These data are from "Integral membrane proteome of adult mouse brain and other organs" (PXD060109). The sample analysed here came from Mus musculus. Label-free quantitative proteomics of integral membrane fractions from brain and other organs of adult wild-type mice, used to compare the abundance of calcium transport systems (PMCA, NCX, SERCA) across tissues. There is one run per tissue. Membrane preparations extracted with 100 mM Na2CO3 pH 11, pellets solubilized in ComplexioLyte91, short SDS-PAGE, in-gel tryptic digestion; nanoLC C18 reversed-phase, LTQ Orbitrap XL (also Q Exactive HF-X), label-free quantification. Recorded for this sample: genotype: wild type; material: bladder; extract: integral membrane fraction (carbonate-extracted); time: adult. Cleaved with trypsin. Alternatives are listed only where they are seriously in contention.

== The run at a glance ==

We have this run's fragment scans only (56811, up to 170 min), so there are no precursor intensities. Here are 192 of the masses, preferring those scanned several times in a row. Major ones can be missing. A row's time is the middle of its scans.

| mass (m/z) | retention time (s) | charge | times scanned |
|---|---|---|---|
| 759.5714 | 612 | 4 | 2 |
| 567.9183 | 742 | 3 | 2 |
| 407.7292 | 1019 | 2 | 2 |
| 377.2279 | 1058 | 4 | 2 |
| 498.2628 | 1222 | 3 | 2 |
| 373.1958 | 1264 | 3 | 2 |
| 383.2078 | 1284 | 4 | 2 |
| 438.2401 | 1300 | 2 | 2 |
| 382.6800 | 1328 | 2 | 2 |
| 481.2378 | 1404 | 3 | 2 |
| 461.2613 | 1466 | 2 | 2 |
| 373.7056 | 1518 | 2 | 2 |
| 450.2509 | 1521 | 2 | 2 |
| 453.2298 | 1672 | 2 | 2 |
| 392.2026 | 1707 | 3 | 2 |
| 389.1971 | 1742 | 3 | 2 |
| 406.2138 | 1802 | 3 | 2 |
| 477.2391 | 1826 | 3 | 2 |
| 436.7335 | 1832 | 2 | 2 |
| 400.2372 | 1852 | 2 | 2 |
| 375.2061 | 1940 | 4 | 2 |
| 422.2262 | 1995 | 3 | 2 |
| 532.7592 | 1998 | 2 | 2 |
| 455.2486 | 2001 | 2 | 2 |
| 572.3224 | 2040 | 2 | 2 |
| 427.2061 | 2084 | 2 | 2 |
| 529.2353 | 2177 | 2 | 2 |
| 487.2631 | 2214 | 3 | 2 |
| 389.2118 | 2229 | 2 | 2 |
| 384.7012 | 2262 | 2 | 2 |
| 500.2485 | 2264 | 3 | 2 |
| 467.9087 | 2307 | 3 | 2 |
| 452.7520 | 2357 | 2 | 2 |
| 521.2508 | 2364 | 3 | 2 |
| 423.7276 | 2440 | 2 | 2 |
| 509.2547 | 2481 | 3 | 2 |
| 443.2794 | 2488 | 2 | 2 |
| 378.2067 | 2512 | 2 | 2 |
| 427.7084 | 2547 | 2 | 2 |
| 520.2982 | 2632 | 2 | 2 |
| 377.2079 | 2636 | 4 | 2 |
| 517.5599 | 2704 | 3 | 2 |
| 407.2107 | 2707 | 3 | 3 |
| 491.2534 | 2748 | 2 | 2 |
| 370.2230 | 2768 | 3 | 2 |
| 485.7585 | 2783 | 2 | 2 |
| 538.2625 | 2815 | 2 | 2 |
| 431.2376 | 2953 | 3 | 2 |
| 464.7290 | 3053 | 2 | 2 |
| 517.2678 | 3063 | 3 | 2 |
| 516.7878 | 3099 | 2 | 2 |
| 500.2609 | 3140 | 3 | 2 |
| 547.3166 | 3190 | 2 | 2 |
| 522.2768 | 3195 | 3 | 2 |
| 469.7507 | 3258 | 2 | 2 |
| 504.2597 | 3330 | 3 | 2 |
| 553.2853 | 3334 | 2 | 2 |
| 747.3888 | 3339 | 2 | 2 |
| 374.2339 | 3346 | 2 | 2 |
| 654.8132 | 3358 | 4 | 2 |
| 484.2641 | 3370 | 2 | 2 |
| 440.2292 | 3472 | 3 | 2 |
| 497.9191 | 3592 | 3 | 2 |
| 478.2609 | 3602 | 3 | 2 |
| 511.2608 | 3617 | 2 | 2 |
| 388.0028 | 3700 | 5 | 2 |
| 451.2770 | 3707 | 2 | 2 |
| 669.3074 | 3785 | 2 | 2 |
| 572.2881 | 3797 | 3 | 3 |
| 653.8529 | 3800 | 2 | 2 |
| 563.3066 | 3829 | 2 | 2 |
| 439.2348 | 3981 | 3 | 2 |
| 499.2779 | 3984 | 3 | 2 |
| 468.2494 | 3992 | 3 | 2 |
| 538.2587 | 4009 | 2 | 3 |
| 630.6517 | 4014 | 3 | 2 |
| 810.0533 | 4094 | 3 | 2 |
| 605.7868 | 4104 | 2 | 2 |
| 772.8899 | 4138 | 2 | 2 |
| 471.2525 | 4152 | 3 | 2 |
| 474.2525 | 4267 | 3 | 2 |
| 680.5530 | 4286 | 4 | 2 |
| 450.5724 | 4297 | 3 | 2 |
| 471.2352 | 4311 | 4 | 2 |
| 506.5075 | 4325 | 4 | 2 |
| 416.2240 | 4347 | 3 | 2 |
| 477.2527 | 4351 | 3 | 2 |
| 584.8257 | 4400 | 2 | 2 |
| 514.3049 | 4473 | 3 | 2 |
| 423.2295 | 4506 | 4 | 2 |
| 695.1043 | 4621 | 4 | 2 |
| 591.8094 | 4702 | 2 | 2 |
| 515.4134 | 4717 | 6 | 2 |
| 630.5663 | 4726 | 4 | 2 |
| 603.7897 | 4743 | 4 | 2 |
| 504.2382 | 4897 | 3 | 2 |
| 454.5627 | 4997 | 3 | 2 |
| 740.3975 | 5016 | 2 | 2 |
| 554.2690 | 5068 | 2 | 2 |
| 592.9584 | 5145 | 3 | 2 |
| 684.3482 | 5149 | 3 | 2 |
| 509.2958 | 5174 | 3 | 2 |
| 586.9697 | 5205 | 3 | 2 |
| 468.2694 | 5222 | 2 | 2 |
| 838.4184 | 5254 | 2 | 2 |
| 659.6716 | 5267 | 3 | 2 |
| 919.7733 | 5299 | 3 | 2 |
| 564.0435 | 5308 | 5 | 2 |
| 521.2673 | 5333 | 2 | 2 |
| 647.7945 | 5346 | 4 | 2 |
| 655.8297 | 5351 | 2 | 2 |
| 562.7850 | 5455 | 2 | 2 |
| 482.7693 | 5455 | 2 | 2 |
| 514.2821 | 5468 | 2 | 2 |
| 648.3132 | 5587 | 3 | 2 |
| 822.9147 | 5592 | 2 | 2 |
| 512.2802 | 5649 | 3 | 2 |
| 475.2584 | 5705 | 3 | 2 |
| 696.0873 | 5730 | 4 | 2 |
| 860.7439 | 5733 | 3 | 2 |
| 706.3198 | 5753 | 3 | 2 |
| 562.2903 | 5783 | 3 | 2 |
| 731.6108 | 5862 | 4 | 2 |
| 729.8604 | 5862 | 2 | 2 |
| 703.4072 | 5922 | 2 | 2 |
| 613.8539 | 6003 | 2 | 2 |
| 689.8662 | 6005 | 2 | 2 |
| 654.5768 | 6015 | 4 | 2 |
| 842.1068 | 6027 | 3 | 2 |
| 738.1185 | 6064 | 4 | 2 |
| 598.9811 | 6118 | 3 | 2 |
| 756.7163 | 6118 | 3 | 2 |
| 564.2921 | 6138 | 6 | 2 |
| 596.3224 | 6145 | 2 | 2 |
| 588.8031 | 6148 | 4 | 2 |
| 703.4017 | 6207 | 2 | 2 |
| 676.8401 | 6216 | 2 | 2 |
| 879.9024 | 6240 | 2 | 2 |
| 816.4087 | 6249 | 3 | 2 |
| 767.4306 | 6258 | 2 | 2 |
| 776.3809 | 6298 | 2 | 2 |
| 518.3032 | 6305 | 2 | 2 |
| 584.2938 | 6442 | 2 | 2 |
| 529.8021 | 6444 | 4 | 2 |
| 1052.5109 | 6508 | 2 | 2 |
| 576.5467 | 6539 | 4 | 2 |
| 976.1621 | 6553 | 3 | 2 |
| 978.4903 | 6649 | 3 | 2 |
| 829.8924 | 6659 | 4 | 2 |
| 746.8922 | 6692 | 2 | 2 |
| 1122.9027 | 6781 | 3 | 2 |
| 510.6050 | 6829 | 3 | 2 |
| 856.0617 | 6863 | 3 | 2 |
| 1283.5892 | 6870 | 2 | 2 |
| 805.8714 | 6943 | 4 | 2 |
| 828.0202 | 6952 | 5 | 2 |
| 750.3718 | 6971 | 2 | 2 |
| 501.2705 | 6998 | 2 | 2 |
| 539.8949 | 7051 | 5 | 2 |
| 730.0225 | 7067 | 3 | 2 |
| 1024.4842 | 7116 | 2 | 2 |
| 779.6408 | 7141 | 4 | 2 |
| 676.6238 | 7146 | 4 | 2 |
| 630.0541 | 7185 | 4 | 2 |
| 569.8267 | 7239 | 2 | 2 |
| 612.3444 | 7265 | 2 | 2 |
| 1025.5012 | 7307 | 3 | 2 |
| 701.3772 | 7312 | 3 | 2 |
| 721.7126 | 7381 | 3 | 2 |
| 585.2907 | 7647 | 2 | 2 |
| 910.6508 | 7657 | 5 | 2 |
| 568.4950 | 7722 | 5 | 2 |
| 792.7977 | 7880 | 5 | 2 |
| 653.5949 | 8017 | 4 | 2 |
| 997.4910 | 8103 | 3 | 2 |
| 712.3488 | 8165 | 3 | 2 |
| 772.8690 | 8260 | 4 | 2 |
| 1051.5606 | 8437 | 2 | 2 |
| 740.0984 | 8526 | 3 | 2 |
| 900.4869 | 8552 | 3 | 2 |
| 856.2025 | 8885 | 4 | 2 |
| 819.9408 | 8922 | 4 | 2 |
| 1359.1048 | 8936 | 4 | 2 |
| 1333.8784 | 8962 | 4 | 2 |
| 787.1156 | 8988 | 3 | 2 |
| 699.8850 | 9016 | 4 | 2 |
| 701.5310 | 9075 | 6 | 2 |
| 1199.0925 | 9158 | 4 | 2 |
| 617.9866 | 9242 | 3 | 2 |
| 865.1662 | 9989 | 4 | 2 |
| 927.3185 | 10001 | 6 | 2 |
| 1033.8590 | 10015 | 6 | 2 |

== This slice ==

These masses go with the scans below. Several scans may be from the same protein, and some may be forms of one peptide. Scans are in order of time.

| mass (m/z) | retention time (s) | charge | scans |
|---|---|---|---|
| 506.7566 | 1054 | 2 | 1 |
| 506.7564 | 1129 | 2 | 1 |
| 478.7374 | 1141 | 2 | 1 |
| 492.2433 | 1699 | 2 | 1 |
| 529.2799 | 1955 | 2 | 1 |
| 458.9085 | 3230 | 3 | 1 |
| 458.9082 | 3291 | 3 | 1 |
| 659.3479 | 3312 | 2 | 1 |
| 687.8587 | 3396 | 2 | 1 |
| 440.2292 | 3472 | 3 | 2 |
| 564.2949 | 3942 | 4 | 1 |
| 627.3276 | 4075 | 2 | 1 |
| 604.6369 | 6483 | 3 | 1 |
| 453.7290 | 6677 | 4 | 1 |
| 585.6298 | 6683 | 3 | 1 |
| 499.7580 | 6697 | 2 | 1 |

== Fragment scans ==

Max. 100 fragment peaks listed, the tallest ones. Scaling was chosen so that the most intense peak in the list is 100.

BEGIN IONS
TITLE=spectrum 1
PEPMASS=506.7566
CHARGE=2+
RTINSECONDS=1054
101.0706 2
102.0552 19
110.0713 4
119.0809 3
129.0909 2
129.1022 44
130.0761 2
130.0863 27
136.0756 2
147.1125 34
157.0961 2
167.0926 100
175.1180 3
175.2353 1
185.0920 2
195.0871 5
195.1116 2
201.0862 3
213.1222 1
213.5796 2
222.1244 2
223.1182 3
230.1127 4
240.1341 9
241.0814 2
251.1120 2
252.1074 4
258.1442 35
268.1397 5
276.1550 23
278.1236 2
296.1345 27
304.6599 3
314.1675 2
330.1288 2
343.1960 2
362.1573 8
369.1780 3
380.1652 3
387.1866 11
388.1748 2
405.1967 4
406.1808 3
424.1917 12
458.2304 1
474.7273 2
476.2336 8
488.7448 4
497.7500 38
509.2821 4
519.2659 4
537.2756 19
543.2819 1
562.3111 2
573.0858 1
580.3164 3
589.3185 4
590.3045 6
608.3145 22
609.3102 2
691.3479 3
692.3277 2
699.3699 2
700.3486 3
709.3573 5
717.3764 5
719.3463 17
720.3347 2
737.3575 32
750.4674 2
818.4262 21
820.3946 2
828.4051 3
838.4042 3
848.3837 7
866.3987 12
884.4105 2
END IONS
Top candidate: H(cam)TQLAEEK
Conf.: favoured
Other contenders: (cam)-HTQLAEEK (outside chance)
Same sequence; the site is what is uncertain.
Source protein: Myosin-11 (Myh11, O08638)
Annotation, taking the likeliest candidate: {"y1": 147.1125, "y2": 276.1550, "y3": 405.1967, "y4": 476.2336, "y5": 589.3185, "y6": 717.3764, "y7": 818.4262, "b2": 296.1345, "b3": 424.1917, "b4": 537.2756, "b5": 608.3145, "b5²⁺": 304.6599, "b6": 737.3575, "b6²⁺": 369.1780, "b7": 866.3987, "y1-H2O": 129.1022, "y1-NH3": 130.0863, "y2-H2O": 258.1442, "y3-H2O": 387.1866, "y3-NH3": 388.1748, "y6-H2O": 699.3699, "y6-NH3": 700.3486, "b2-H2O": 278.1236, "b3-H2O": 406.1808, "b4-H2O": 519.2659, "b5-H2O": 590.3045, "b6-H2O": 719.3463, "b6-NH3": 720.3347, "b7-H2O": 848.3837, "a1": 167.0926, "a2": 268.1397, "a4": 509.2821, "a5": 580.3164, "a6": 709.3573, "a7": 838.4042, "prec-H2O²⁺": 497.7500, "internal AE": 201.0862, "internal TQ": 230.1127, "internal AEE": 330.1288, "internal TQL": 343.1960, "immonium Q": 101.0706, "immonium E": 102.0552, "immonium H": 110.0713}

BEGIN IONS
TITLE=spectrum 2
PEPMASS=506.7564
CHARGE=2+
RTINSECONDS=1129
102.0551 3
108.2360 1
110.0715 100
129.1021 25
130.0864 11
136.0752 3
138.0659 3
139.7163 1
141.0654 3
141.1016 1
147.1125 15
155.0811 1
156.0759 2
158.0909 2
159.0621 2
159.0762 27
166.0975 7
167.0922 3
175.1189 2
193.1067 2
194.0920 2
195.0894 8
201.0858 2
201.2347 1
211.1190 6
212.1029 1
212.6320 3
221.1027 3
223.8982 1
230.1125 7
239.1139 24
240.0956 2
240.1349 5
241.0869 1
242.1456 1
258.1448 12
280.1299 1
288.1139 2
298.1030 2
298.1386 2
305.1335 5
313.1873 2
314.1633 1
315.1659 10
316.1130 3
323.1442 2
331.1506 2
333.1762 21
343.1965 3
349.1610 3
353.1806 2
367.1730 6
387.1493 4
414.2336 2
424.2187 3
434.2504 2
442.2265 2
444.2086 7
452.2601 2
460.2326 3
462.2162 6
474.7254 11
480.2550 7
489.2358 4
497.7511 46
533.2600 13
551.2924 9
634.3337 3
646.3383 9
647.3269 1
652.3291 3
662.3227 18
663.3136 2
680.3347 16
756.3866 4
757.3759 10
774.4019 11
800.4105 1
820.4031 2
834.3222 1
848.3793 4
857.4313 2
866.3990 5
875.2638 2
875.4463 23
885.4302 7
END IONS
Top candidate: HTQLAEE(cam)K
Conf.: probable
Source protein: Myosin-11 (Myh11, O08638)
Annotation: {"y1": 147.1125, "y2": 333.1762, "y3": 462.2162, "y4": 533.2600, "y5": 646.3383, "y6": 774.4019, "y7": 875.4463, "b2": 239.1139, "b3": 367.1730, "b4": 480.2550, "b5": 551.2924, "b6": 680.3347, "b7": 866.3990, "y1-H2O": 129.1021, "y1-NH3": 130.0864, "y2-H2O": 315.1659, "y3-H2O": 444.2086, "y6-H2O": 756.3866, "y6-NH3": 757.3759, "y7-H2O": 857.4313, "b2-H2O": 221.1027, "b3-H2O": 349.1610, "b6-H2O": 662.3227, "b6-NH3": 663.3136, "a2": 211.1190, "a4": 452.2601, "prec-H2O²⁺": 497.7511, "internal AE": 201.0858, "internal TQ-H2O": 212.1029, "internal TQ": 230.1125, "internal EE(cam)-H2O": 298.1030, "internal QLA": 313.1873, "internal EE(cam)": 316.1130, "internal TQL": 343.1965, "internal AEE(cam)": 387.1493, "internal TQLA": 414.2336, "internal QLAE": 442.2265, "immonium E": 102.0551, "immonium H": 110.0715}

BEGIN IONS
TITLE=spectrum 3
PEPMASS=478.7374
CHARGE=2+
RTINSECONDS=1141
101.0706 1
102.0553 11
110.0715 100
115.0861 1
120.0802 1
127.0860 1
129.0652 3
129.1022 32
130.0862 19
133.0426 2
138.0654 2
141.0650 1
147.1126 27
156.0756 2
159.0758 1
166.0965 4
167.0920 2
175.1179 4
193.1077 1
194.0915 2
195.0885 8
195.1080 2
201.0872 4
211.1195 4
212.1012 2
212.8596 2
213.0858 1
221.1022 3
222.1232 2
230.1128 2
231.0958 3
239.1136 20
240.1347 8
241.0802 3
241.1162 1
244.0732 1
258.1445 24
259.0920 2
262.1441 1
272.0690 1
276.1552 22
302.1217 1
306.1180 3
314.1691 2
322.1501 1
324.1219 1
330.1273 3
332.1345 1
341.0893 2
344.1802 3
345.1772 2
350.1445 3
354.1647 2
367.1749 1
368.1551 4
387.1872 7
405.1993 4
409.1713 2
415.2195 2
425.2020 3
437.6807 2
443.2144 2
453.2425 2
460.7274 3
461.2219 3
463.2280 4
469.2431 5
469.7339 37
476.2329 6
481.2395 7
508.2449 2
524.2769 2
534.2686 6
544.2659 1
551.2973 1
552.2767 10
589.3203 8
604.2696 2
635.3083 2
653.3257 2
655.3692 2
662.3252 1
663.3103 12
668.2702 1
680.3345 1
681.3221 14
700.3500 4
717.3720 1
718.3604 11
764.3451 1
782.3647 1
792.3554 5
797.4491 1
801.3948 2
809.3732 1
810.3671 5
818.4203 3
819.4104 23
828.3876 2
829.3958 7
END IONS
Relative to scan 2, this peptide measures about 56.04 Da lighter. Recurring here: scan 2's b2 and y1. Moved by the same mass: that scan's b7 to 810.3671, y6 to 718.3604, y7 to 819.4104.
Top candidate: HTQ(deam)LAEEK
Conf.: secure
Source protein: Myosin-11 (Myh11, O08638)
Annotation: {"y1": 147.1126, "y2": 276.1552, "y3": 405.1993, "y4": 476.2329, "y5": 589.3203, "y6": 718.3604, "y7": 819.4104, "b2": 239.1136, "b3": 368.1551, "b4": 481.2395, "b5": 552.2767, "b6": 681.3221, "b7": 810.3671, "y1-H2O": 129.1022, "y1-NH3": 130.0862, "y2-H2O": 258.1445, "y3-H2O": 387.1872, "y6-H2O": 700.3500, "y7-H2O": 801.3948, "b2-H2O": 221.1022, "b3-H2O": 350.1445, "b4-H2O": 463.2280, "b5-H2O": 534.2686, "b6-H2O": 663.3103, "b7-H2O": 792.3554, "a2": 211.1195, "a4": 453.2425, "a6": 653.3257, "a7": 782.3647, "prec-H2O²⁺": 469.7339, "internal AE": 201.0872, "internal TQ(deam)-H2O": 213.0858, "internal TQ(deam)": 231.0958, "internal EE-H2O": 241.0802, "internal EE": 259.0920, "internal Q(deam)LA": 314.1691, "internal AEE": 330.1273, "internal TQ(deam)L": 344.1802, "internal TQ(deam)LA": 415.2195, "internal Q(deam)LAE": 443.2144, "immonium E": 102.0553, "immonium H": 110.0715}

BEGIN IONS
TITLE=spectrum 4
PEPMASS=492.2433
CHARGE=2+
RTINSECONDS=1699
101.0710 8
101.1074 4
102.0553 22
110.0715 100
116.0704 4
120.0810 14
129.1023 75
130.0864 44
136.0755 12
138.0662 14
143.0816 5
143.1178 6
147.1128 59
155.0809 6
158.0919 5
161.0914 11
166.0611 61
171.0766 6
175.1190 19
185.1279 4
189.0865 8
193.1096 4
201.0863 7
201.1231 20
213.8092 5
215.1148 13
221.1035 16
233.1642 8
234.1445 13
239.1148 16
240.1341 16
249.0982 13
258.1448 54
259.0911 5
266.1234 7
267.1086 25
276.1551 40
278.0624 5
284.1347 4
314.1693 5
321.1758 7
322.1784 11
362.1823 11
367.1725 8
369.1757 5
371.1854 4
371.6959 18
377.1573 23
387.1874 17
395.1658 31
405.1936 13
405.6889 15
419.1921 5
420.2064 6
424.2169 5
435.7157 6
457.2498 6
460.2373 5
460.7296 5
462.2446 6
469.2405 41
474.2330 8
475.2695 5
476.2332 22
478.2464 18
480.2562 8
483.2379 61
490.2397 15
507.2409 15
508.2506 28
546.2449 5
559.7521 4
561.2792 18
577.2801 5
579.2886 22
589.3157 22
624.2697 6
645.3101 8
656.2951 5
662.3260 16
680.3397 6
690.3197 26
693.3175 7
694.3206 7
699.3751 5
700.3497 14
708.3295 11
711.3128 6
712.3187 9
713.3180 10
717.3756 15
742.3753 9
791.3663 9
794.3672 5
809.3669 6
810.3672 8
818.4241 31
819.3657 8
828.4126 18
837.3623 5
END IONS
Relative to scan 3, this peptide measures about 27.01 Da heavier. Recurring here: scan 3's y1, y2, y3, y4 and y5. Moved by the same mass: scan 3's b3 to 395.1658, b4 to 508.2506, b5 to 579.2886, b6 to 708.3295.
Top candidate: (fo)-HTQLAEEK
Conf.: probable
Source protein: Myosin-11 (Myh11, O08638)
Annotation: {"y1": 147.1128, "y2": 276.1551, "y3": 405.1936, "y4": 476.2332, "y5": 589.3157, "y6": 717.3756, "y7": 818.4241, "b1": 166.0611, "b2": 267.1086, "b3": 395.1658, "b4": 508.2506, "b5": 579.2886, "b6": 708.3295, "b7²⁺": 419.1921, "y1-H2O": 129.1023, "y1-NH3": 130.0864, "y2-H2O": 258.1448, "y3-H2O": 387.1874, "y6-NH3": 700.3497, "b2-H2O": 249.0982, "b3-H2O": 377.1573, "b4-H2O": 490.2397, "b5-H2O": 561.2792, "b6-H2O": 690.3197, "b7-H2O": 819.3657, "a1": 138.0662, "a2": 239.1148, "a3": 367.1725, "a4": 480.2562, "a6": 680.3397, "prec-H2O²⁺": 483.2379, "internal LA": 185.1279, "internal AE": 201.0863, "internal EE": 259.0911, "internal LAE": 314.1693, "immonium Q": 101.0710, "immonium K": 101.1074, "immonium E": 102.0553, "immonium H": 110.0715}

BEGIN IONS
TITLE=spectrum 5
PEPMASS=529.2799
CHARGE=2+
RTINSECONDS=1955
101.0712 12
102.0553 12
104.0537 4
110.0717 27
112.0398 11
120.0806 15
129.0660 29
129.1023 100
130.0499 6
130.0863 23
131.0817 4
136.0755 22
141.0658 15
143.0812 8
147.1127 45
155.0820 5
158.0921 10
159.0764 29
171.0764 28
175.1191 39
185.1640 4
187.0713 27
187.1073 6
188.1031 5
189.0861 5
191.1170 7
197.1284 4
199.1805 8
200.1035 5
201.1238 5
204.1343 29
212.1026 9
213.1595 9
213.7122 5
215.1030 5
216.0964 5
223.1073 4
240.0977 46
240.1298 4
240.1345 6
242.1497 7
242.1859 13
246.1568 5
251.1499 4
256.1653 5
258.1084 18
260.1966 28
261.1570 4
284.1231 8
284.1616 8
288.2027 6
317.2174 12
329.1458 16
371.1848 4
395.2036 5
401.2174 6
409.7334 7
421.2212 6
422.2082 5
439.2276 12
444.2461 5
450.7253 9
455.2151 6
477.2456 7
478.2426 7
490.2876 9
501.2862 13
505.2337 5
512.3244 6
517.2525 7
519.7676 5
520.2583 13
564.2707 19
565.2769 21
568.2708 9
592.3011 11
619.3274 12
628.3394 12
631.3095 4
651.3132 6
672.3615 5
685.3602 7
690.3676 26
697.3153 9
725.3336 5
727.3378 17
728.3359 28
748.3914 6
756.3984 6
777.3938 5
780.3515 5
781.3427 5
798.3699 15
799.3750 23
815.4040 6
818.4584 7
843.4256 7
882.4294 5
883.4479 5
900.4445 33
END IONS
Top candidate: (pyro)-QQKAETELK
Conf.: secure
Source protein: Myosin-11 (Myh11, O08638)
Annotation: {"y1": 147.1127, "y2": 260.1966, "y4": 490.2876, "y5": 619.3274, "y6": 690.3676, "y7": 818.4584, "y7²⁺": 409.7334, "b1": 112.0398, "b2": 240.0977, "b4": 439.2276, "b5": 568.2708, "b7": 798.3699, "y1-H2O": 129.1023, "y1-NH3": 130.0863, "y2-H2O": 242.1859, "y6-H2O": 672.3615, "y7-NH3²⁺": 401.2174, "b4-H2O": 421.2212, "b4-NH3": 422.2082, "b6-H2O": 651.3132, "b7-H2O": 780.3515, "b7-NH3": 781.3427, "a2": 212.1026, "immonium Q": 101.0712, "immonium E": 102.0553}

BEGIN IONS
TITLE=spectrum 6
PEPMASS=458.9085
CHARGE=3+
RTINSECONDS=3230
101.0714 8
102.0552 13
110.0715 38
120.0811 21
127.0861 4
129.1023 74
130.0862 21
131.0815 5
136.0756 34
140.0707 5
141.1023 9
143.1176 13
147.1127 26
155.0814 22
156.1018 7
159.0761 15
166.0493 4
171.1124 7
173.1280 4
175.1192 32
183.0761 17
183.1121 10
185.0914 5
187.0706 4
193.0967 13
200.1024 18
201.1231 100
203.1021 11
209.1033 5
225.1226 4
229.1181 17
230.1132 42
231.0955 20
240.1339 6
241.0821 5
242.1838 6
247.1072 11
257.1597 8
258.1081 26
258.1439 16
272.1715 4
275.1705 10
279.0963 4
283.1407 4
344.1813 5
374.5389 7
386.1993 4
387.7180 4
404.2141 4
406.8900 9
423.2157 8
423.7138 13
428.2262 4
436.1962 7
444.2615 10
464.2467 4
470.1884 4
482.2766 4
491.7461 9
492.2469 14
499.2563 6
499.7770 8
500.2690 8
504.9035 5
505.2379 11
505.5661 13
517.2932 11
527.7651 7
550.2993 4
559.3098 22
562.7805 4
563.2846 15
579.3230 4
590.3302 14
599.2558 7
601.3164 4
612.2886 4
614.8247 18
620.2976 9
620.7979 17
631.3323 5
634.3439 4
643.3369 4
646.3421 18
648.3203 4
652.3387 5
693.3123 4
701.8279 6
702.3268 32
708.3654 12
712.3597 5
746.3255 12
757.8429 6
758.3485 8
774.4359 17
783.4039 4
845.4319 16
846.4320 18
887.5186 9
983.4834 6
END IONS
Top candidate: AE(cam)TELKELEQK
Conf.: favoured
Other contenders: (cam)-AETELKELEQK (outside chance)
Same sequence; the site is what is uncertain.
Source protein: Myosin-11 (Myh11, O08638)
Annotation, taking the likeliest candidate: {"y1": 147.1127, "y2": 275.1705, "y3": 404.2141, "y4": 517.2932, "y5": 646.3421, "y6": 774.4359, "y6²⁺": 387.7180, "y7": 887.5186, "y7²⁺": 444.2615, "y9²⁺": 559.3098, "y10²⁺": 652.3387, "b2": 258.1081, "y1-H2O": 129.1023, "y1-NH3": 130.0862, "y2-H2O": 257.1597, "y2-NH3": 258.1439, "y3-H2O": 386.1993, "y4-NH3": 500.2690, "y8-H2O²⁺": 499.7770, "y9-H2O²⁺": 550.2993, "y10-H2O²⁺": 643.3369, "b4-H2O": 470.1884, "a2": 230.1132, "internal TEL": 344.1813, "immonium Q": 101.0714, "immonium E": 102.0552}

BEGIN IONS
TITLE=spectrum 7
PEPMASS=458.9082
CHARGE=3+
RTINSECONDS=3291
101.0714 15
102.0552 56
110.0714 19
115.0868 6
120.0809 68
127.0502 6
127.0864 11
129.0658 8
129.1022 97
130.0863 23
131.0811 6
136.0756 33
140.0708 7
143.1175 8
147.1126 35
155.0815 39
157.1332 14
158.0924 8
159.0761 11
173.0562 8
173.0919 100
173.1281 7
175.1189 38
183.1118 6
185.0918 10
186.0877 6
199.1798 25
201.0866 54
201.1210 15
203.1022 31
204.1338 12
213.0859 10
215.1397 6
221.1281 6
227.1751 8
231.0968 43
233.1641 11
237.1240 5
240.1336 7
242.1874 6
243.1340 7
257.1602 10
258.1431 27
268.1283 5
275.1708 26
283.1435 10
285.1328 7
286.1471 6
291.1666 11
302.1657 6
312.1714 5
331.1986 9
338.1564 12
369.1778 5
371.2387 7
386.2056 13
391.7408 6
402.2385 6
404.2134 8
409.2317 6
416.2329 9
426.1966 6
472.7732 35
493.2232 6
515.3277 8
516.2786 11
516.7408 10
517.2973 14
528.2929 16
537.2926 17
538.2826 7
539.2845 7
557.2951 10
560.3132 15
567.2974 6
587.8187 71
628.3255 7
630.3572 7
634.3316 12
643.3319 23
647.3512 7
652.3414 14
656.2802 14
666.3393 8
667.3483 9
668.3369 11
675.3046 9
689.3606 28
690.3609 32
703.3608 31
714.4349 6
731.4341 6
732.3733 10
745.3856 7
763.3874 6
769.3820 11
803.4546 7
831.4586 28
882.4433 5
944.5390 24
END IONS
Top candidate: AETELKE(cam)LEQK
Conf.: favoured
Other contenders: AETELK(cam)ELEQK (outside chance)
Same sequence; the site is what is uncertain.
Source protein: Myosin-11 (Myh11, O08638)
Annotation, taking the likeliest candidate: {"y1": 147.1126, "y2": 275.1708, "y3": 404.2134, "y4": 517.2973, "y5": 703.3608, "y6": 831.4586, "y6²⁺": 416.2329, "y7": 944.5390, "y7²⁺": 472.7732, "y8²⁺": 537.2926, "y9²⁺": 587.8187, "y10²⁺": 652.3414, "b2": 201.0866, "y1-H2O": 129.1022, "y1-NH3": 130.0863, "y2-H2O": 257.1602, "y2-NH3": 258.1431, "y3-H2O": 386.2056, "y8-H2O²⁺": 528.2929, "y10-H2O²⁺": 643.3319, "a2": 173.0919, "internal ELKE(cam)": 557.2951, "immonium Q": 101.0714, "immonium E": 102.0552}

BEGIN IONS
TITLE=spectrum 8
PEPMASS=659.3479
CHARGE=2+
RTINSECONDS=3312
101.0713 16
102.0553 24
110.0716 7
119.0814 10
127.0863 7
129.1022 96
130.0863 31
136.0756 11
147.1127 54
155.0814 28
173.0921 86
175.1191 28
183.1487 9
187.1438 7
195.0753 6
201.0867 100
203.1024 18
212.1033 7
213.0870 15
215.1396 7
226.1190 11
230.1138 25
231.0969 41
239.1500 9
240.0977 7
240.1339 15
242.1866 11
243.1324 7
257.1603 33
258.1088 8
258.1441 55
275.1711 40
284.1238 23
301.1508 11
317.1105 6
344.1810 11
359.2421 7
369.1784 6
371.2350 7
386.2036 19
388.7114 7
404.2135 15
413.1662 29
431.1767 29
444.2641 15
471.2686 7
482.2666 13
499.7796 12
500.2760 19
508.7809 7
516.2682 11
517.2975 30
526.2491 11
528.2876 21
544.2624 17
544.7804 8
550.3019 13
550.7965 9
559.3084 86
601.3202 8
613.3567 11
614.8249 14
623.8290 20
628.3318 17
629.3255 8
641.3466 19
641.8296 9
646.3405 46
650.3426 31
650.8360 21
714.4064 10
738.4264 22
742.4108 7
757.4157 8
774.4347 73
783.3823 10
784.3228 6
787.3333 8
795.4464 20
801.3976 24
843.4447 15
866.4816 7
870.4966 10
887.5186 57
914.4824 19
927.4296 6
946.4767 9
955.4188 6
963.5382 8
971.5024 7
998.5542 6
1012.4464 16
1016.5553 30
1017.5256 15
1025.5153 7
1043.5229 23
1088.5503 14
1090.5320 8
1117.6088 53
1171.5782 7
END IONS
Top candidate: AETELKELEQK
Conf.: secure
Source protein: Myosin-11 (Myh11, O08638)
Annotation: {"y1": 147.1127, "y2": 275.1711, "y3": 404.2135, "y4": 517.2975, "y5": 646.3405, "y6": 774.4347, "y7": 887.5186, "y7²⁺": 444.2641, "y8": 1016.5553, "y8²⁺": 508.7809, "y9": 1117.6088, "y9²⁺": 559.3084, "y10²⁺": 623.8290, "b2": 201.0867, "b4": 431.1767, "b5": 544.2624, "b7": 801.3976, "b8": 914.4824, "b9": 1043.5229, "b10": 1171.5782, "y1-H2O": 129.1022, "y1-NH3": 130.0863, "y2-H2O": 257.1603, "y2-NH3": 258.1441, "y3-H2O": 386.2036, "y4-NH3": 500.2760, "y5-H2O": 628.3318, "y6-NH3": 757.4157, "y7-NH3": 870.4966, "y8-H2O": 998.5542, "y8-H2O²⁺": 499.7796, "y9-H2O²⁺": 550.3019, "y9-NH3²⁺": 550.7965, "y10-H2O²⁺": 614.8249, "b3-H2O": 284.1238, "b4-H2O": 413.1662, "b5-H2O": 526.2491, "b7-H2O": 783.3823, "b9-H2O": 1025.5153, "a2": 173.0921, "a5": 516.2682, "prec-H2O²⁺": 650.3426, "prec-NH3²⁺": 650.8360, "internal ET-CO": 203.1024, "internal ET-H2O": 213.0870, "internal EL-CO": 215.1396, "internal EQ-CO": 230.1138, "internal ET": 231.0969, "internal EQ-H2O": 240.0977, "internal LK": 242.1866, "internal EL": 243.1324, "internal EQ": 258.1088, "internal TEL": 344.1810, "immonium Q": 101.0713, "immonium E": 102.0553}

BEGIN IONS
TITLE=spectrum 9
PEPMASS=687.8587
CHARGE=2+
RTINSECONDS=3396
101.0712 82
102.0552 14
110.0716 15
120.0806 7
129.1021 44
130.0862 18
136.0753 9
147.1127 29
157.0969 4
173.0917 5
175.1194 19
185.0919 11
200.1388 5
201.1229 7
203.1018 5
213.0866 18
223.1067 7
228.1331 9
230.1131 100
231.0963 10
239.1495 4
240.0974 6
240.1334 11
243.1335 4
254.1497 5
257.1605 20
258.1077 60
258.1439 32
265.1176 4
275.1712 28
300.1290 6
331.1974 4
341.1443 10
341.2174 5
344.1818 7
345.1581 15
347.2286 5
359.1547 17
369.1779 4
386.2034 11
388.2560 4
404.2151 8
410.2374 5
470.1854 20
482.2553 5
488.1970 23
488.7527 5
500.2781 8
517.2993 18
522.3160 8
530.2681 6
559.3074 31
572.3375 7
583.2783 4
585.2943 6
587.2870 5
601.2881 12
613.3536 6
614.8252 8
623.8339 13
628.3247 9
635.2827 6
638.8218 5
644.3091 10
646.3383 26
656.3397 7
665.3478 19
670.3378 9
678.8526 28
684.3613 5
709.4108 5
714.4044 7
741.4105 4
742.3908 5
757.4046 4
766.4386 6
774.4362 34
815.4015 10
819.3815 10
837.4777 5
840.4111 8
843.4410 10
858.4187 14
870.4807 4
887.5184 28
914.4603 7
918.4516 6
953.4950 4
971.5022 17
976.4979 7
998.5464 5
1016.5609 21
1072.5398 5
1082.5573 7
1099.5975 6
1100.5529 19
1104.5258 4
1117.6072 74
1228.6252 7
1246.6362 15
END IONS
Compared with scan 8, this peptide measures about 57.02 Da heavier. The peaks in common include scan 8's y4, y5, y6, y7, y8, y9, y9²⁺ and y10²⁺. Moved by the same mass: that scan's b2 to 258.1077, b4 to 488.1970, b5 to 601.2881, b7 to 858.4187, b8 to 971.5022.
Top candidate: (cam)-AETELKELEQK
Conf.: favoured
Other contenders: AE(cam)TELKELEQK (outside chance)
Same sequence; the site is what is uncertain.
Source protein: Myosin-11 (Myh11, O08638)
Annotation, taking the likeliest candidate: {"y1": 147.1127, "y2": 275.1712, "y3": 404.2151, "y4": 517.2993, "y5": 646.3383, "y6": 774.4362, "y7": 887.5184, "y8": 1016.5609, "y9": 1117.6072, "y9²⁺": 559.3074, "y10": 1246.6362, "y10²⁺": 623.8339, "b2": 258.1077, "b3": 359.1547, "b4": 488.1970, "b5": 601.2881, "b7": 858.4187, "b8": 971.5022, "b9": 1100.5529, "y1-H2O": 129.1021, "y1-NH3": 130.0862, "y2-H2O": 257.1605, "y2-NH3": 258.1439, "y3-H2O": 386.2034, "y4-NH3": 500.2781, "y5-H2O": 628.3247, "y6-NH3": 757.4046, "y7-NH3": 870.4807, "y8-H2O": 998.5464, "y9-H2O": 1099.5975, "y10-H2O²⁺": 614.8252, "b2-H2O": 240.0974, "b3-H2O": 341.1443, "b4-H2O": 470.1854, "b5-H2O": 583.2783, "b7-H2O": 840.4111, "b8-H2O": 953.4950, "a1": 101.0712, "a2": 230.1131, "prec-H2O²⁺": 678.8526, "internal ET-CO": 203.1018, "internal ET-H2O": 213.0866, "internal ET": 231.0963, "internal EL": 243.1335, "internal TEL": 344.1818, "immonium E": 102.0552}

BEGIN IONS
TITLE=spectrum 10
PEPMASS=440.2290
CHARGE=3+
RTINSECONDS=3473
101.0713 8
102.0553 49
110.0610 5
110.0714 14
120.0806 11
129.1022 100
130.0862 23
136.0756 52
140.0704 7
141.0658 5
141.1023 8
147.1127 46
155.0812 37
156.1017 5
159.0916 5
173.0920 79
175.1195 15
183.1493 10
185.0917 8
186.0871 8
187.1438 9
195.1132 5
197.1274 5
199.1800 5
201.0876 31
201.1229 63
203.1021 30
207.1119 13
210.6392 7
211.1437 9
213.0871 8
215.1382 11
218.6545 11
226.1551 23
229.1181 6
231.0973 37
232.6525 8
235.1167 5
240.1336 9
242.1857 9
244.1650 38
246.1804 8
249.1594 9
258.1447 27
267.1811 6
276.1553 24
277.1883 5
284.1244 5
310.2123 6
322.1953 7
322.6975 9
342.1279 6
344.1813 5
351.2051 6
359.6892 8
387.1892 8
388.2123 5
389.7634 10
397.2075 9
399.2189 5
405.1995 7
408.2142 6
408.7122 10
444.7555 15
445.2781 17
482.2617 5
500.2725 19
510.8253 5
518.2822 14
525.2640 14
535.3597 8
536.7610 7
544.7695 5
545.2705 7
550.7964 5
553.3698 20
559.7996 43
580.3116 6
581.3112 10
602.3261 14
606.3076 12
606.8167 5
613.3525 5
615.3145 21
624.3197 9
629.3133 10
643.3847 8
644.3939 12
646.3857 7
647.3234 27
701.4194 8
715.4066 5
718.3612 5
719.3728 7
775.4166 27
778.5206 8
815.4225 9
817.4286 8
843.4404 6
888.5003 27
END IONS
Against scan 8, this peptide measures about 0.98 Da heavier. Recurring here: that scan's b2 and y1. Shifted by that mass: scan 8's y2 to 276.1553, y3 to 405.1995, y4 to 518.2822, y5 to 647.3234, y6 to 775.4166.
Top candidate: AETELKELEQ(deam)K
Conf.: secure
Source protein: Myosin-11 (Myh11, O08638)
Annotation: {"y1": 147.1127, "y2": 276.1553, "y3": 405.1995, "y3²⁺": 203.1021, "y4": 518.2822, "y5": 647.3234, "y6": 775.4166, "y6²⁺": 388.2123, "y7": 888.5003, "y7²⁺": 444.7555, "y9²⁺": 559.7996, "y10²⁺": 624.3197, "b2": 201.0876, "y1-H2O": 129.1022, "y1-NH3": 130.0862, "y2-H2O": 258.1447, "y3-H2O": 387.1892, "y4-H2O": 500.2725, "y5-H2O": 629.3133, "y9-H2O²⁺": 550.7964, "y10-H2O²⁺": 615.3145, "b3-H2O": 284.1244, "a2": 173.0920, "internal TEL": 344.1813, "immonium E": 102.0553}

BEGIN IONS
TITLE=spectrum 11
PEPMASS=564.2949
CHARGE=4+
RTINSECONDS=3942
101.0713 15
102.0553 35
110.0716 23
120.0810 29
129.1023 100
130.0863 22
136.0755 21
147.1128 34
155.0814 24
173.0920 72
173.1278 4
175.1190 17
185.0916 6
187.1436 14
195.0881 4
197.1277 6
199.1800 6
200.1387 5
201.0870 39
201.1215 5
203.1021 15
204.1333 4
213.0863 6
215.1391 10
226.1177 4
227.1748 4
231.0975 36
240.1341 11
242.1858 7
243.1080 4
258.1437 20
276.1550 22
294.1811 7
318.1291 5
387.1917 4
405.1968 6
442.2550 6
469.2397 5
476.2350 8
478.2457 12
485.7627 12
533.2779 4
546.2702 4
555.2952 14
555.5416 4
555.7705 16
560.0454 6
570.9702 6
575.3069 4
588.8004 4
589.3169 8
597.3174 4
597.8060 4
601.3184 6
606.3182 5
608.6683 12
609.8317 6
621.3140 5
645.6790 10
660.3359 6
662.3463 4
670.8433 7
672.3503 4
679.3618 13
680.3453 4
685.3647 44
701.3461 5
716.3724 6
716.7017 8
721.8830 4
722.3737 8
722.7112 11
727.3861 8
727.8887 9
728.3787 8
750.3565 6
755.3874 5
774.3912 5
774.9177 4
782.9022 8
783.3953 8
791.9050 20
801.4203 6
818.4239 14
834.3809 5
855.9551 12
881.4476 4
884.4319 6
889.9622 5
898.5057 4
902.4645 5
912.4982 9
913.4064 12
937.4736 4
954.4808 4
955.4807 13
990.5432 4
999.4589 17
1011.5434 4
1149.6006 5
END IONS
Against scan 8, the neutral mass is about 936.47 Da heavier. Shared peaks include scan 8's b2 and y1. Moved by the same mass, divided by the ion's charge: that scan's y7²⁺ to 912.4982 (y15²⁺ here).
Top candidate: AETELKELEQKHTQLAEEK
Conf.: secure
Source protein: Myosin-11 (Myh11, O08638)
Annotation: {"y1": 147.1128, "y2": 276.1550, "y3": 405.1968, "y3²⁺": 203.1021, "y4": 476.2350, "y5": 589.3169, "y7": 818.4239, "y8": 955.4807, "y8²⁺": 478.2457, "y10²⁺": 606.3182, "y11²⁺": 670.8433, "y12²⁺": 727.3861, "y13²⁺": 791.9050, "y14²⁺": 855.9551, "y14³⁺": 570.9702, "y15²⁺": 912.4982, "y15³⁺": 608.6683, "y17³⁺": 685.3647, "y18³⁺": 728.3787, "b2": 201.0870, "b6": 672.3503, "b15²⁺": 889.9622, "b17³⁺": 660.3359, "y1-H2O": 129.1023, "y1-NH3": 130.0863, "y2-H2O": 258.1437, "y3-H2O": 387.1917, "y8-H2O": 937.4736, "y8-H2O²⁺": 469.2397, "y10-H2O²⁺": 597.3174, "y10-NH3²⁺": 597.8060, "y13-H2O²⁺": 782.9022, "b7-H2O": 783.3953, "b15-NH3²⁺": 881.4476, "a2": 173.0920, "internal ET-H2O": 213.0863, "internal ET": 231.0975, "internal LK": 242.1858, "immonium Q": 101.0713, "immonium E": 102.0553, "immonium H": 110.0716, "y12²⁺+i": 727.8887}

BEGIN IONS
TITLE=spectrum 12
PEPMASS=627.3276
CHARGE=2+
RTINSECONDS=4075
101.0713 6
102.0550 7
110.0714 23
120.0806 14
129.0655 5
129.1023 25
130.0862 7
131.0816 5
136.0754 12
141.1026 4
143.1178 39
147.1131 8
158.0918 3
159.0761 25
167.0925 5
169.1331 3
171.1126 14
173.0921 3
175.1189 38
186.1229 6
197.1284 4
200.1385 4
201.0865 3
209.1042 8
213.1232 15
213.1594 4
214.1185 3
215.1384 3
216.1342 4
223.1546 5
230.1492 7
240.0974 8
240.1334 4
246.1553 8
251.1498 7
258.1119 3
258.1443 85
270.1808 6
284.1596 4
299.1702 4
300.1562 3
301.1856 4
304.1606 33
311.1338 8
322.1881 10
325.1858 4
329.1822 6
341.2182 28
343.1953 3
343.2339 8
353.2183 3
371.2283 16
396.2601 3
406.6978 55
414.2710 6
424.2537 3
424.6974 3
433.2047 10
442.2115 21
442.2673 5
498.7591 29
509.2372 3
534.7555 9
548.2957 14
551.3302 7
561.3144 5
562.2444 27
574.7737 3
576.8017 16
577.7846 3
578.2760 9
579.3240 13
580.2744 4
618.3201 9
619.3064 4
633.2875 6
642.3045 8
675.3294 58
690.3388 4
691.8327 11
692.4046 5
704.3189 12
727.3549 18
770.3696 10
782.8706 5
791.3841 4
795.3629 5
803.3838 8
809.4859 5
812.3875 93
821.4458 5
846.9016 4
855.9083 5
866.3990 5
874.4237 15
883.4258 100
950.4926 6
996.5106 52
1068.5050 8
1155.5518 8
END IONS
Top candidate: TGVLAHLEEER
Conf.: secure
Source protein: Myosin-11 (Myh11, O08638)
Annotation: {"y1": 175.1189, "y2": 304.1606, "y3": 433.2047, "y4": 562.2444, "y5": 675.3294, "y6": 812.3875, "y6²⁺": 406.6978, "y7": 883.4258, "y7²⁺": 442.2115, "y8": 996.5106, "y8²⁺": 498.7591, "y9²⁺": 548.2957, "y10²⁺": 576.8017, "b2": 159.0761, "b3": 258.1443, "b4": 371.2283, "b5": 442.2673, "b6": 579.3240, "b7": 692.4046, "b8": 821.4458, "b9": 950.4926, "y1-NH3": 158.0918, "y6-NH3": 795.3629, "y7-NH3": 866.3990, "b3-H2O": 240.1334, "b4-H2O": 353.2183, "b5-H2O": 424.2537, "b6-H2O": 561.3144, "a2": 131.0816, "a3": 230.1492, "a4": 343.2339, "a5": 414.2710, "a6": 551.3302, "prec-H2O²⁺": 618.3201, "internal AH": 209.1042, "internal VL": 213.1594, "internal HL-CO": 223.1546, "internal HL": 251.1498, "internal GVL": 270.1808, "internal LAH": 322.1881, "internal GVLA": 341.2182, "internal HLEE": 509.2372, "immonium E": 102.0550, "immonium H": 110.0714}

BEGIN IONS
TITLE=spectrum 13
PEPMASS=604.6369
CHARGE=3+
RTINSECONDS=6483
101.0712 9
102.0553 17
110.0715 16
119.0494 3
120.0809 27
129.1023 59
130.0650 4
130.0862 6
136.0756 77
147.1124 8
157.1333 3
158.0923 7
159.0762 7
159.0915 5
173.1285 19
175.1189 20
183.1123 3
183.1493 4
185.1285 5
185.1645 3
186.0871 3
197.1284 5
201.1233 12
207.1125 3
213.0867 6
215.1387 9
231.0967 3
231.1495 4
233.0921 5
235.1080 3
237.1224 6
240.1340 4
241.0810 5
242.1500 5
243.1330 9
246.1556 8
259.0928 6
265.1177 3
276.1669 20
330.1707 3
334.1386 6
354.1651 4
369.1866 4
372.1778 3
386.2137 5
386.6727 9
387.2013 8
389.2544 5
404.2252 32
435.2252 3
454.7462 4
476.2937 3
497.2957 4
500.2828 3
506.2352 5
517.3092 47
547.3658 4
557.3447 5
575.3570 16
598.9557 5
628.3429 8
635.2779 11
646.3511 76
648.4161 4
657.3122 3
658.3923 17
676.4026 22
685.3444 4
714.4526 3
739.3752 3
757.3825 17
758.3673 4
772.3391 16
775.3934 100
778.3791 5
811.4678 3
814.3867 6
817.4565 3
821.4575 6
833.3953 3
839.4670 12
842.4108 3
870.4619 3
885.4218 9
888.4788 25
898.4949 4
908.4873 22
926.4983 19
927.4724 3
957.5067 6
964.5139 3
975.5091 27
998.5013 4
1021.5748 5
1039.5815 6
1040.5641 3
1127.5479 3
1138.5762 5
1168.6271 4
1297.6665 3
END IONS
Top candidate: KQELE(cam)EILHEMEAR
Conf.: favoured
Other contenders: KQE(cam)LEEILHEMEAR (outside chance)
Same sequence; the site is what is uncertain.
Source protein: Myosin-11 (Myh11, O08638)
Annotation, taking the likeliest candidate: {"y1": 175.1189, "y2": 246.1556, "y4": 506.2352, "y5": 635.2779, "y6": 772.3391, "y6²⁺": 386.6727, "y7": 885.4218, "y8": 998.5013, "y9": 1127.5479, "y10²⁺": 657.3122, "y12²⁺": 778.3791, "y13²⁺": 842.4108, "b5": 685.3444, "b6": 814.3867, "b7": 927.4724, "b8": 1040.5641, "y1-NH3": 158.0923, "y13-H2O²⁺": 833.3953, "b2-NH3": 240.1340, "b2-H2O²⁺": 120.0809, "prec-NH3³⁺": 598.9557, "immonium Q": 101.0712, "immonium E": 102.0553, "immonium H": 110.0715}

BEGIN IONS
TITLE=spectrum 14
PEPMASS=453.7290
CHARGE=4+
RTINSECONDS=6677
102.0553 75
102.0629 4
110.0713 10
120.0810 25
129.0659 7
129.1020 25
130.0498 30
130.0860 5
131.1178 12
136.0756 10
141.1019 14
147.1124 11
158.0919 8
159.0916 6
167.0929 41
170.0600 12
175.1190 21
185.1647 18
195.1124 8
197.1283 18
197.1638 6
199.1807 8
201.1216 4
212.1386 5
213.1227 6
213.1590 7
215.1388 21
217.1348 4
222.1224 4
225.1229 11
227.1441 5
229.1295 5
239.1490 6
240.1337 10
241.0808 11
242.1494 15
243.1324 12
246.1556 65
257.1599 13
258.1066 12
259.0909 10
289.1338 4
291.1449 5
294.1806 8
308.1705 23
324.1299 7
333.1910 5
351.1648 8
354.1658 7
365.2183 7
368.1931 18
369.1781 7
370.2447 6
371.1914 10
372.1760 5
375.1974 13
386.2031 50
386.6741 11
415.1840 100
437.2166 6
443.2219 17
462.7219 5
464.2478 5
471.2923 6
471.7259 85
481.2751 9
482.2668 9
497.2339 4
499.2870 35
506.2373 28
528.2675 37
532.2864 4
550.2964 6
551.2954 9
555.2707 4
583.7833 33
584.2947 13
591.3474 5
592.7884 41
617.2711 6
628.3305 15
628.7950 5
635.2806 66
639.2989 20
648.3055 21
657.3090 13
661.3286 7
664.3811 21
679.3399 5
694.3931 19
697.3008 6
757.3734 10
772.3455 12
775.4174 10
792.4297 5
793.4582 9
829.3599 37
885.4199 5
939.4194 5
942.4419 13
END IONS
Top candidate: KQELEEILH(cam)EMEAR
Conf.: favoured
Source protein: Myosin-11 (Myh11, O08638), if the peptide is right
Annotation: {"y1": 175.1190, "y2": 246.1556, "y3": 375.1974, "y4": 506.2373, "y5": 635.2806, "y6": 829.3599, "y6²⁺": 415.1840, "y7": 942.4419, "y7²⁺": 471.7259, "y8²⁺": 528.2675, "y9²⁺": 592.7884, "y10²⁺": 657.3090, "b2": 257.1599, "b3": 386.2031, "b4": 499.2870, "b5": 628.3305, "b6": 757.3734, "y1-NH3": 158.0919, "y2-NH3": 229.1295, "y5-H2O": 617.2711, "y7-H2O²⁺": 462.7219, "y9-H2O²⁺": 583.7833, "y10-H2O²⁺": 648.3055, "b2-H2O": 239.1490, "b2-NH3": 240.1337, "b3-H2O": 368.1931, "b3-NH3": 369.1781, "b4-H2O": 481.2751, "a4": 471.2923, "internal EL-CO": 215.1388, "internal EL-H2O": 225.1229, "internal EE-H2O": 241.0808, "internal EL": 243.1324, "internal QE": 258.1066, "internal EE": 259.0909, "internal LH(cam)": 308.1705, "internal H(cam)E": 324.1299, "internal ELE-H2O": 354.1658, "internal QEL": 371.1914, "internal ELE": 372.1760, "internal LH(cam)E": 437.2166, "internal EILH(cam)": 550.2964, "immonium E": 102.0553, "immonium H": 110.0713}

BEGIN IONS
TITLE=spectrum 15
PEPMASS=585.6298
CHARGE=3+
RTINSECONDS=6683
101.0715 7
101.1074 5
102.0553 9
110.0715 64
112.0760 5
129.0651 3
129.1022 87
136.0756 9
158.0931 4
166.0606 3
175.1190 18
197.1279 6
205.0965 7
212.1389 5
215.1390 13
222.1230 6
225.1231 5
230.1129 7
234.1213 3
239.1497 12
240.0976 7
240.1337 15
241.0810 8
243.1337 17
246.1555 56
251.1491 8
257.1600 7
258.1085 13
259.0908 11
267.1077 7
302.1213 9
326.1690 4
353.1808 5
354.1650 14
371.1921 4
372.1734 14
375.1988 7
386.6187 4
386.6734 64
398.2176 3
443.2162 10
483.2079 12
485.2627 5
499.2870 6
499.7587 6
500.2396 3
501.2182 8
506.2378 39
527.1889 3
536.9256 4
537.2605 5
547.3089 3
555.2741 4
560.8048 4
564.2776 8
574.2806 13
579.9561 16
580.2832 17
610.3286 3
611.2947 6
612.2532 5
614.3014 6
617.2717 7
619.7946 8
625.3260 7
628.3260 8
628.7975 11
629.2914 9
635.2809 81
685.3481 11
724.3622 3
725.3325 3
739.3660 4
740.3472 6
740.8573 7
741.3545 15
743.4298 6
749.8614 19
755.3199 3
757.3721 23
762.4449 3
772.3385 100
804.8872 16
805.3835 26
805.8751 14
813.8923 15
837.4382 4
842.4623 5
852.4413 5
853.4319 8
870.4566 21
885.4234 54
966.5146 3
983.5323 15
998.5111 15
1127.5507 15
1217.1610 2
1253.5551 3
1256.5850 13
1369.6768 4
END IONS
Top candidate: KQELEEILHEMEAR
Conf.: secure
Source protein: Myosin-11 (Myh11, O08638)
Annotation: {"y1": 175.1190, "y2": 246.1555, "y3": 375.1988, "y4": 506.2378, "y5": 635.2809, "y6": 772.3385, "y6²⁺": 386.6734, "y7": 885.4234, "y7²⁺": 443.2162, "y8": 998.5111, "y8²⁺": 499.7587, "y9": 1127.5507, "y9²⁺": 564.2776, "y10": 1256.5850, "y10²⁺": 628.7975, "y11": 1369.6768, "y11²⁺": 685.3481, "y12²⁺": 749.8614, "y13²⁺": 813.8923, "b2": 257.1600, "b4": 499.2870, "b5": 628.3260, "b6": 757.3721, "b7": 870.4566, "b8": 983.5323, "b9²⁺": 560.8048, "b10²⁺": 625.3260, "y1-NH3": 158.0931, "y5-H2O": 617.2717, "y6-NH3": 755.3199, "y9-H2O²⁺": 555.2741, "y10-H2O²⁺": 619.7946, "y12-H2O²⁺": 740.8573, "y12-NH3²⁺": 741.3545, "y13-H2O²⁺": 804.8872, "y13-NH3²⁺": 805.3835, "b2-H2O": 239.1497, "b2-NH3": 240.1337, "b6-H2O": 739.3660, "b6-NH3": 740.3472, "b7-H2O": 852.4413, "b7-NH3": 853.4319, "b8-NH3": 966.5146, "a1": 101.1074, "a7": 842.4623, "prec-NH3³⁺": 579.9561, "internal EL-CO": 215.1390, "internal EL-H2O": 225.1231, "internal QE-CO": 230.1129, "internal QE-H2O": 240.0976, "internal EE-H2O": 241.0810, "internal EL": 243.1337, "internal LH": 251.1491, "internal QE": 258.1085, "internal EE": 259.0908, "internal HE": 267.1077, "internal QEL-H2O": 353.1808, "internal ELE-H2O": 354.1650, "internal QEL": 371.1921, "internal ELE": 372.1734, "internal LEEI": 485.2627, "internal ELEE": 501.2182, "internal HEME": 527.1889, "immonium Q": 101.0715, "immonium E": 102.0553, "immonium H": 110.0715}

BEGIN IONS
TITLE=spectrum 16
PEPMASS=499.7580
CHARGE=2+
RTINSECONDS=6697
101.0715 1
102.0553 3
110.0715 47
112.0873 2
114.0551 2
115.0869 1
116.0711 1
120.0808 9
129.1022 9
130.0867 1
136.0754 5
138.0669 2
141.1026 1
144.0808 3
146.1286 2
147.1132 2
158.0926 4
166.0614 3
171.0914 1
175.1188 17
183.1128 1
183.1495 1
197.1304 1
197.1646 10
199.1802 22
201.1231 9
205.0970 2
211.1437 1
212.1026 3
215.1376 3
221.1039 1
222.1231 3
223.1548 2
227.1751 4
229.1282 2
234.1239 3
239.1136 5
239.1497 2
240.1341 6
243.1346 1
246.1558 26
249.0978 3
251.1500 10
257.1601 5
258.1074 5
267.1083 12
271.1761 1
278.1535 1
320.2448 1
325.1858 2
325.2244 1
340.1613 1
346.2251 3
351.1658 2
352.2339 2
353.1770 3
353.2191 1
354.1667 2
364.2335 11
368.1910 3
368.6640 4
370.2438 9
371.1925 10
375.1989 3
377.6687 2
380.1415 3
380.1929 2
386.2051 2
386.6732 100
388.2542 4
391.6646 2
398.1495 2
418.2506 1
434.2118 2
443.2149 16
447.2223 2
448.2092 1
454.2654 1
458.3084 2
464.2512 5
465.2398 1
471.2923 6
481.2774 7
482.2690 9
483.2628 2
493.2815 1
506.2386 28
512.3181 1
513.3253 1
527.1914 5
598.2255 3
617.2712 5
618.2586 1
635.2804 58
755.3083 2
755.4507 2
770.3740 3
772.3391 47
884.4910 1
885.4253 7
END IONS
Relative to scan 15, this peptide measures about 756.37 Da lighter. Shared peaks include scan 15's y2, y3, y4, y5, y6, y6²⁺, y7 and y7²⁺.
Top candidate: ILHEMEAR
Conf.: secure
Source protein: Myosin-11 (Myh11, O08638)
Annotation: {"y1": 175.1188, "y2": 246.1558, "y3": 375.1989, "y4": 506.2386, "y5": 635.2804, "y6": 772.3391, "y6²⁺": 386.6732, "y7": 885.4253, "y7²⁺": 443.2149, "b2": 227.1751, "b3": 364.2335, "b4": 493.2815, "y1-NH3": 158.0926, "y2-NH3": 229.1282, "y5-H2O": 617.2712, "y5-NH3": 618.2586, "y6-NH3": 755.3083, "y6-H2O²⁺": 377.6687, "y7-H2O²⁺": 434.2118, "b3-H2O": 346.2251, "a2": 199.1802, "internal LH-CO": 223.1548, "internal HE-CO": 239.1136, "internal HE-H2O": 249.0978, "internal LH": 251.1500, "internal HE": 267.1083, "internal HEM-H2O": 380.1415, "internal LHE": 380.1929, "internal HEM": 398.1495, "internal HEME": 527.1914, "immonium E": 102.0553, "immonium H": 110.0715, "immonium R-NH3": 112.0873}

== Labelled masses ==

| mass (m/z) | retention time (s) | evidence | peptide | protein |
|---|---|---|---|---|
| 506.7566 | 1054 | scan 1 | H(cam)TQLAEEK (site uncertain) | Myh11 |
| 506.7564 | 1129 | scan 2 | HTQLAEE(cam)K | Myh11 |
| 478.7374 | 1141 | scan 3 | HTQ(deam)LAEEK | Myh11 |
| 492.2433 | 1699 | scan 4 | (fo)-HTQLAEEK | Myh11 |
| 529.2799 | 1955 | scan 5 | (pyro)-QQKAETELK | Myh11 |
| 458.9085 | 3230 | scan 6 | AE(cam)TELKELEQK (site uncertain) | Myh11 |
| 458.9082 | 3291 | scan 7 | AETELKE(cam)LEQK (site uncertain) | Myh11 |
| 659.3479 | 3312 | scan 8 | AETELKELEQK | Myh11 |
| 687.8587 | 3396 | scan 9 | (cam)-AETELKELEQK (site uncertain) | Myh11 |
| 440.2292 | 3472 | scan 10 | AETELKELEQ(deam)K | Myh11 |
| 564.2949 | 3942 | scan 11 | AETELKELEQKHTQLAEEK | Myh11 |
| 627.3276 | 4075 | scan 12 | TGVLAHLEEER | Myh11 |
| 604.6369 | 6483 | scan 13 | KQELE(cam)EILHEMEAR (site uncertain) | Myh11 |
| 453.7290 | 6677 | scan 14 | KQELEEILH(cam)EMEAR (uncertain) | Myh11, if the peptide is right |
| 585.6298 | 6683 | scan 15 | KQELEEILHEMEAR | Myh11 |
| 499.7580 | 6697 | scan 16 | ILHEMEAR | Myh11 |

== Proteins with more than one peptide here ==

- Scans 1, 2, 3, 4, 5, 6, 7, 8, 9, 10, 11, 12, 13, 15 and 16: 7 peptides of Myosin-11 (Myh11, O08638). These scans cover residues 772-782, 868-889 and 917-930 of its 1972 residues. Scan 14 may belong here too.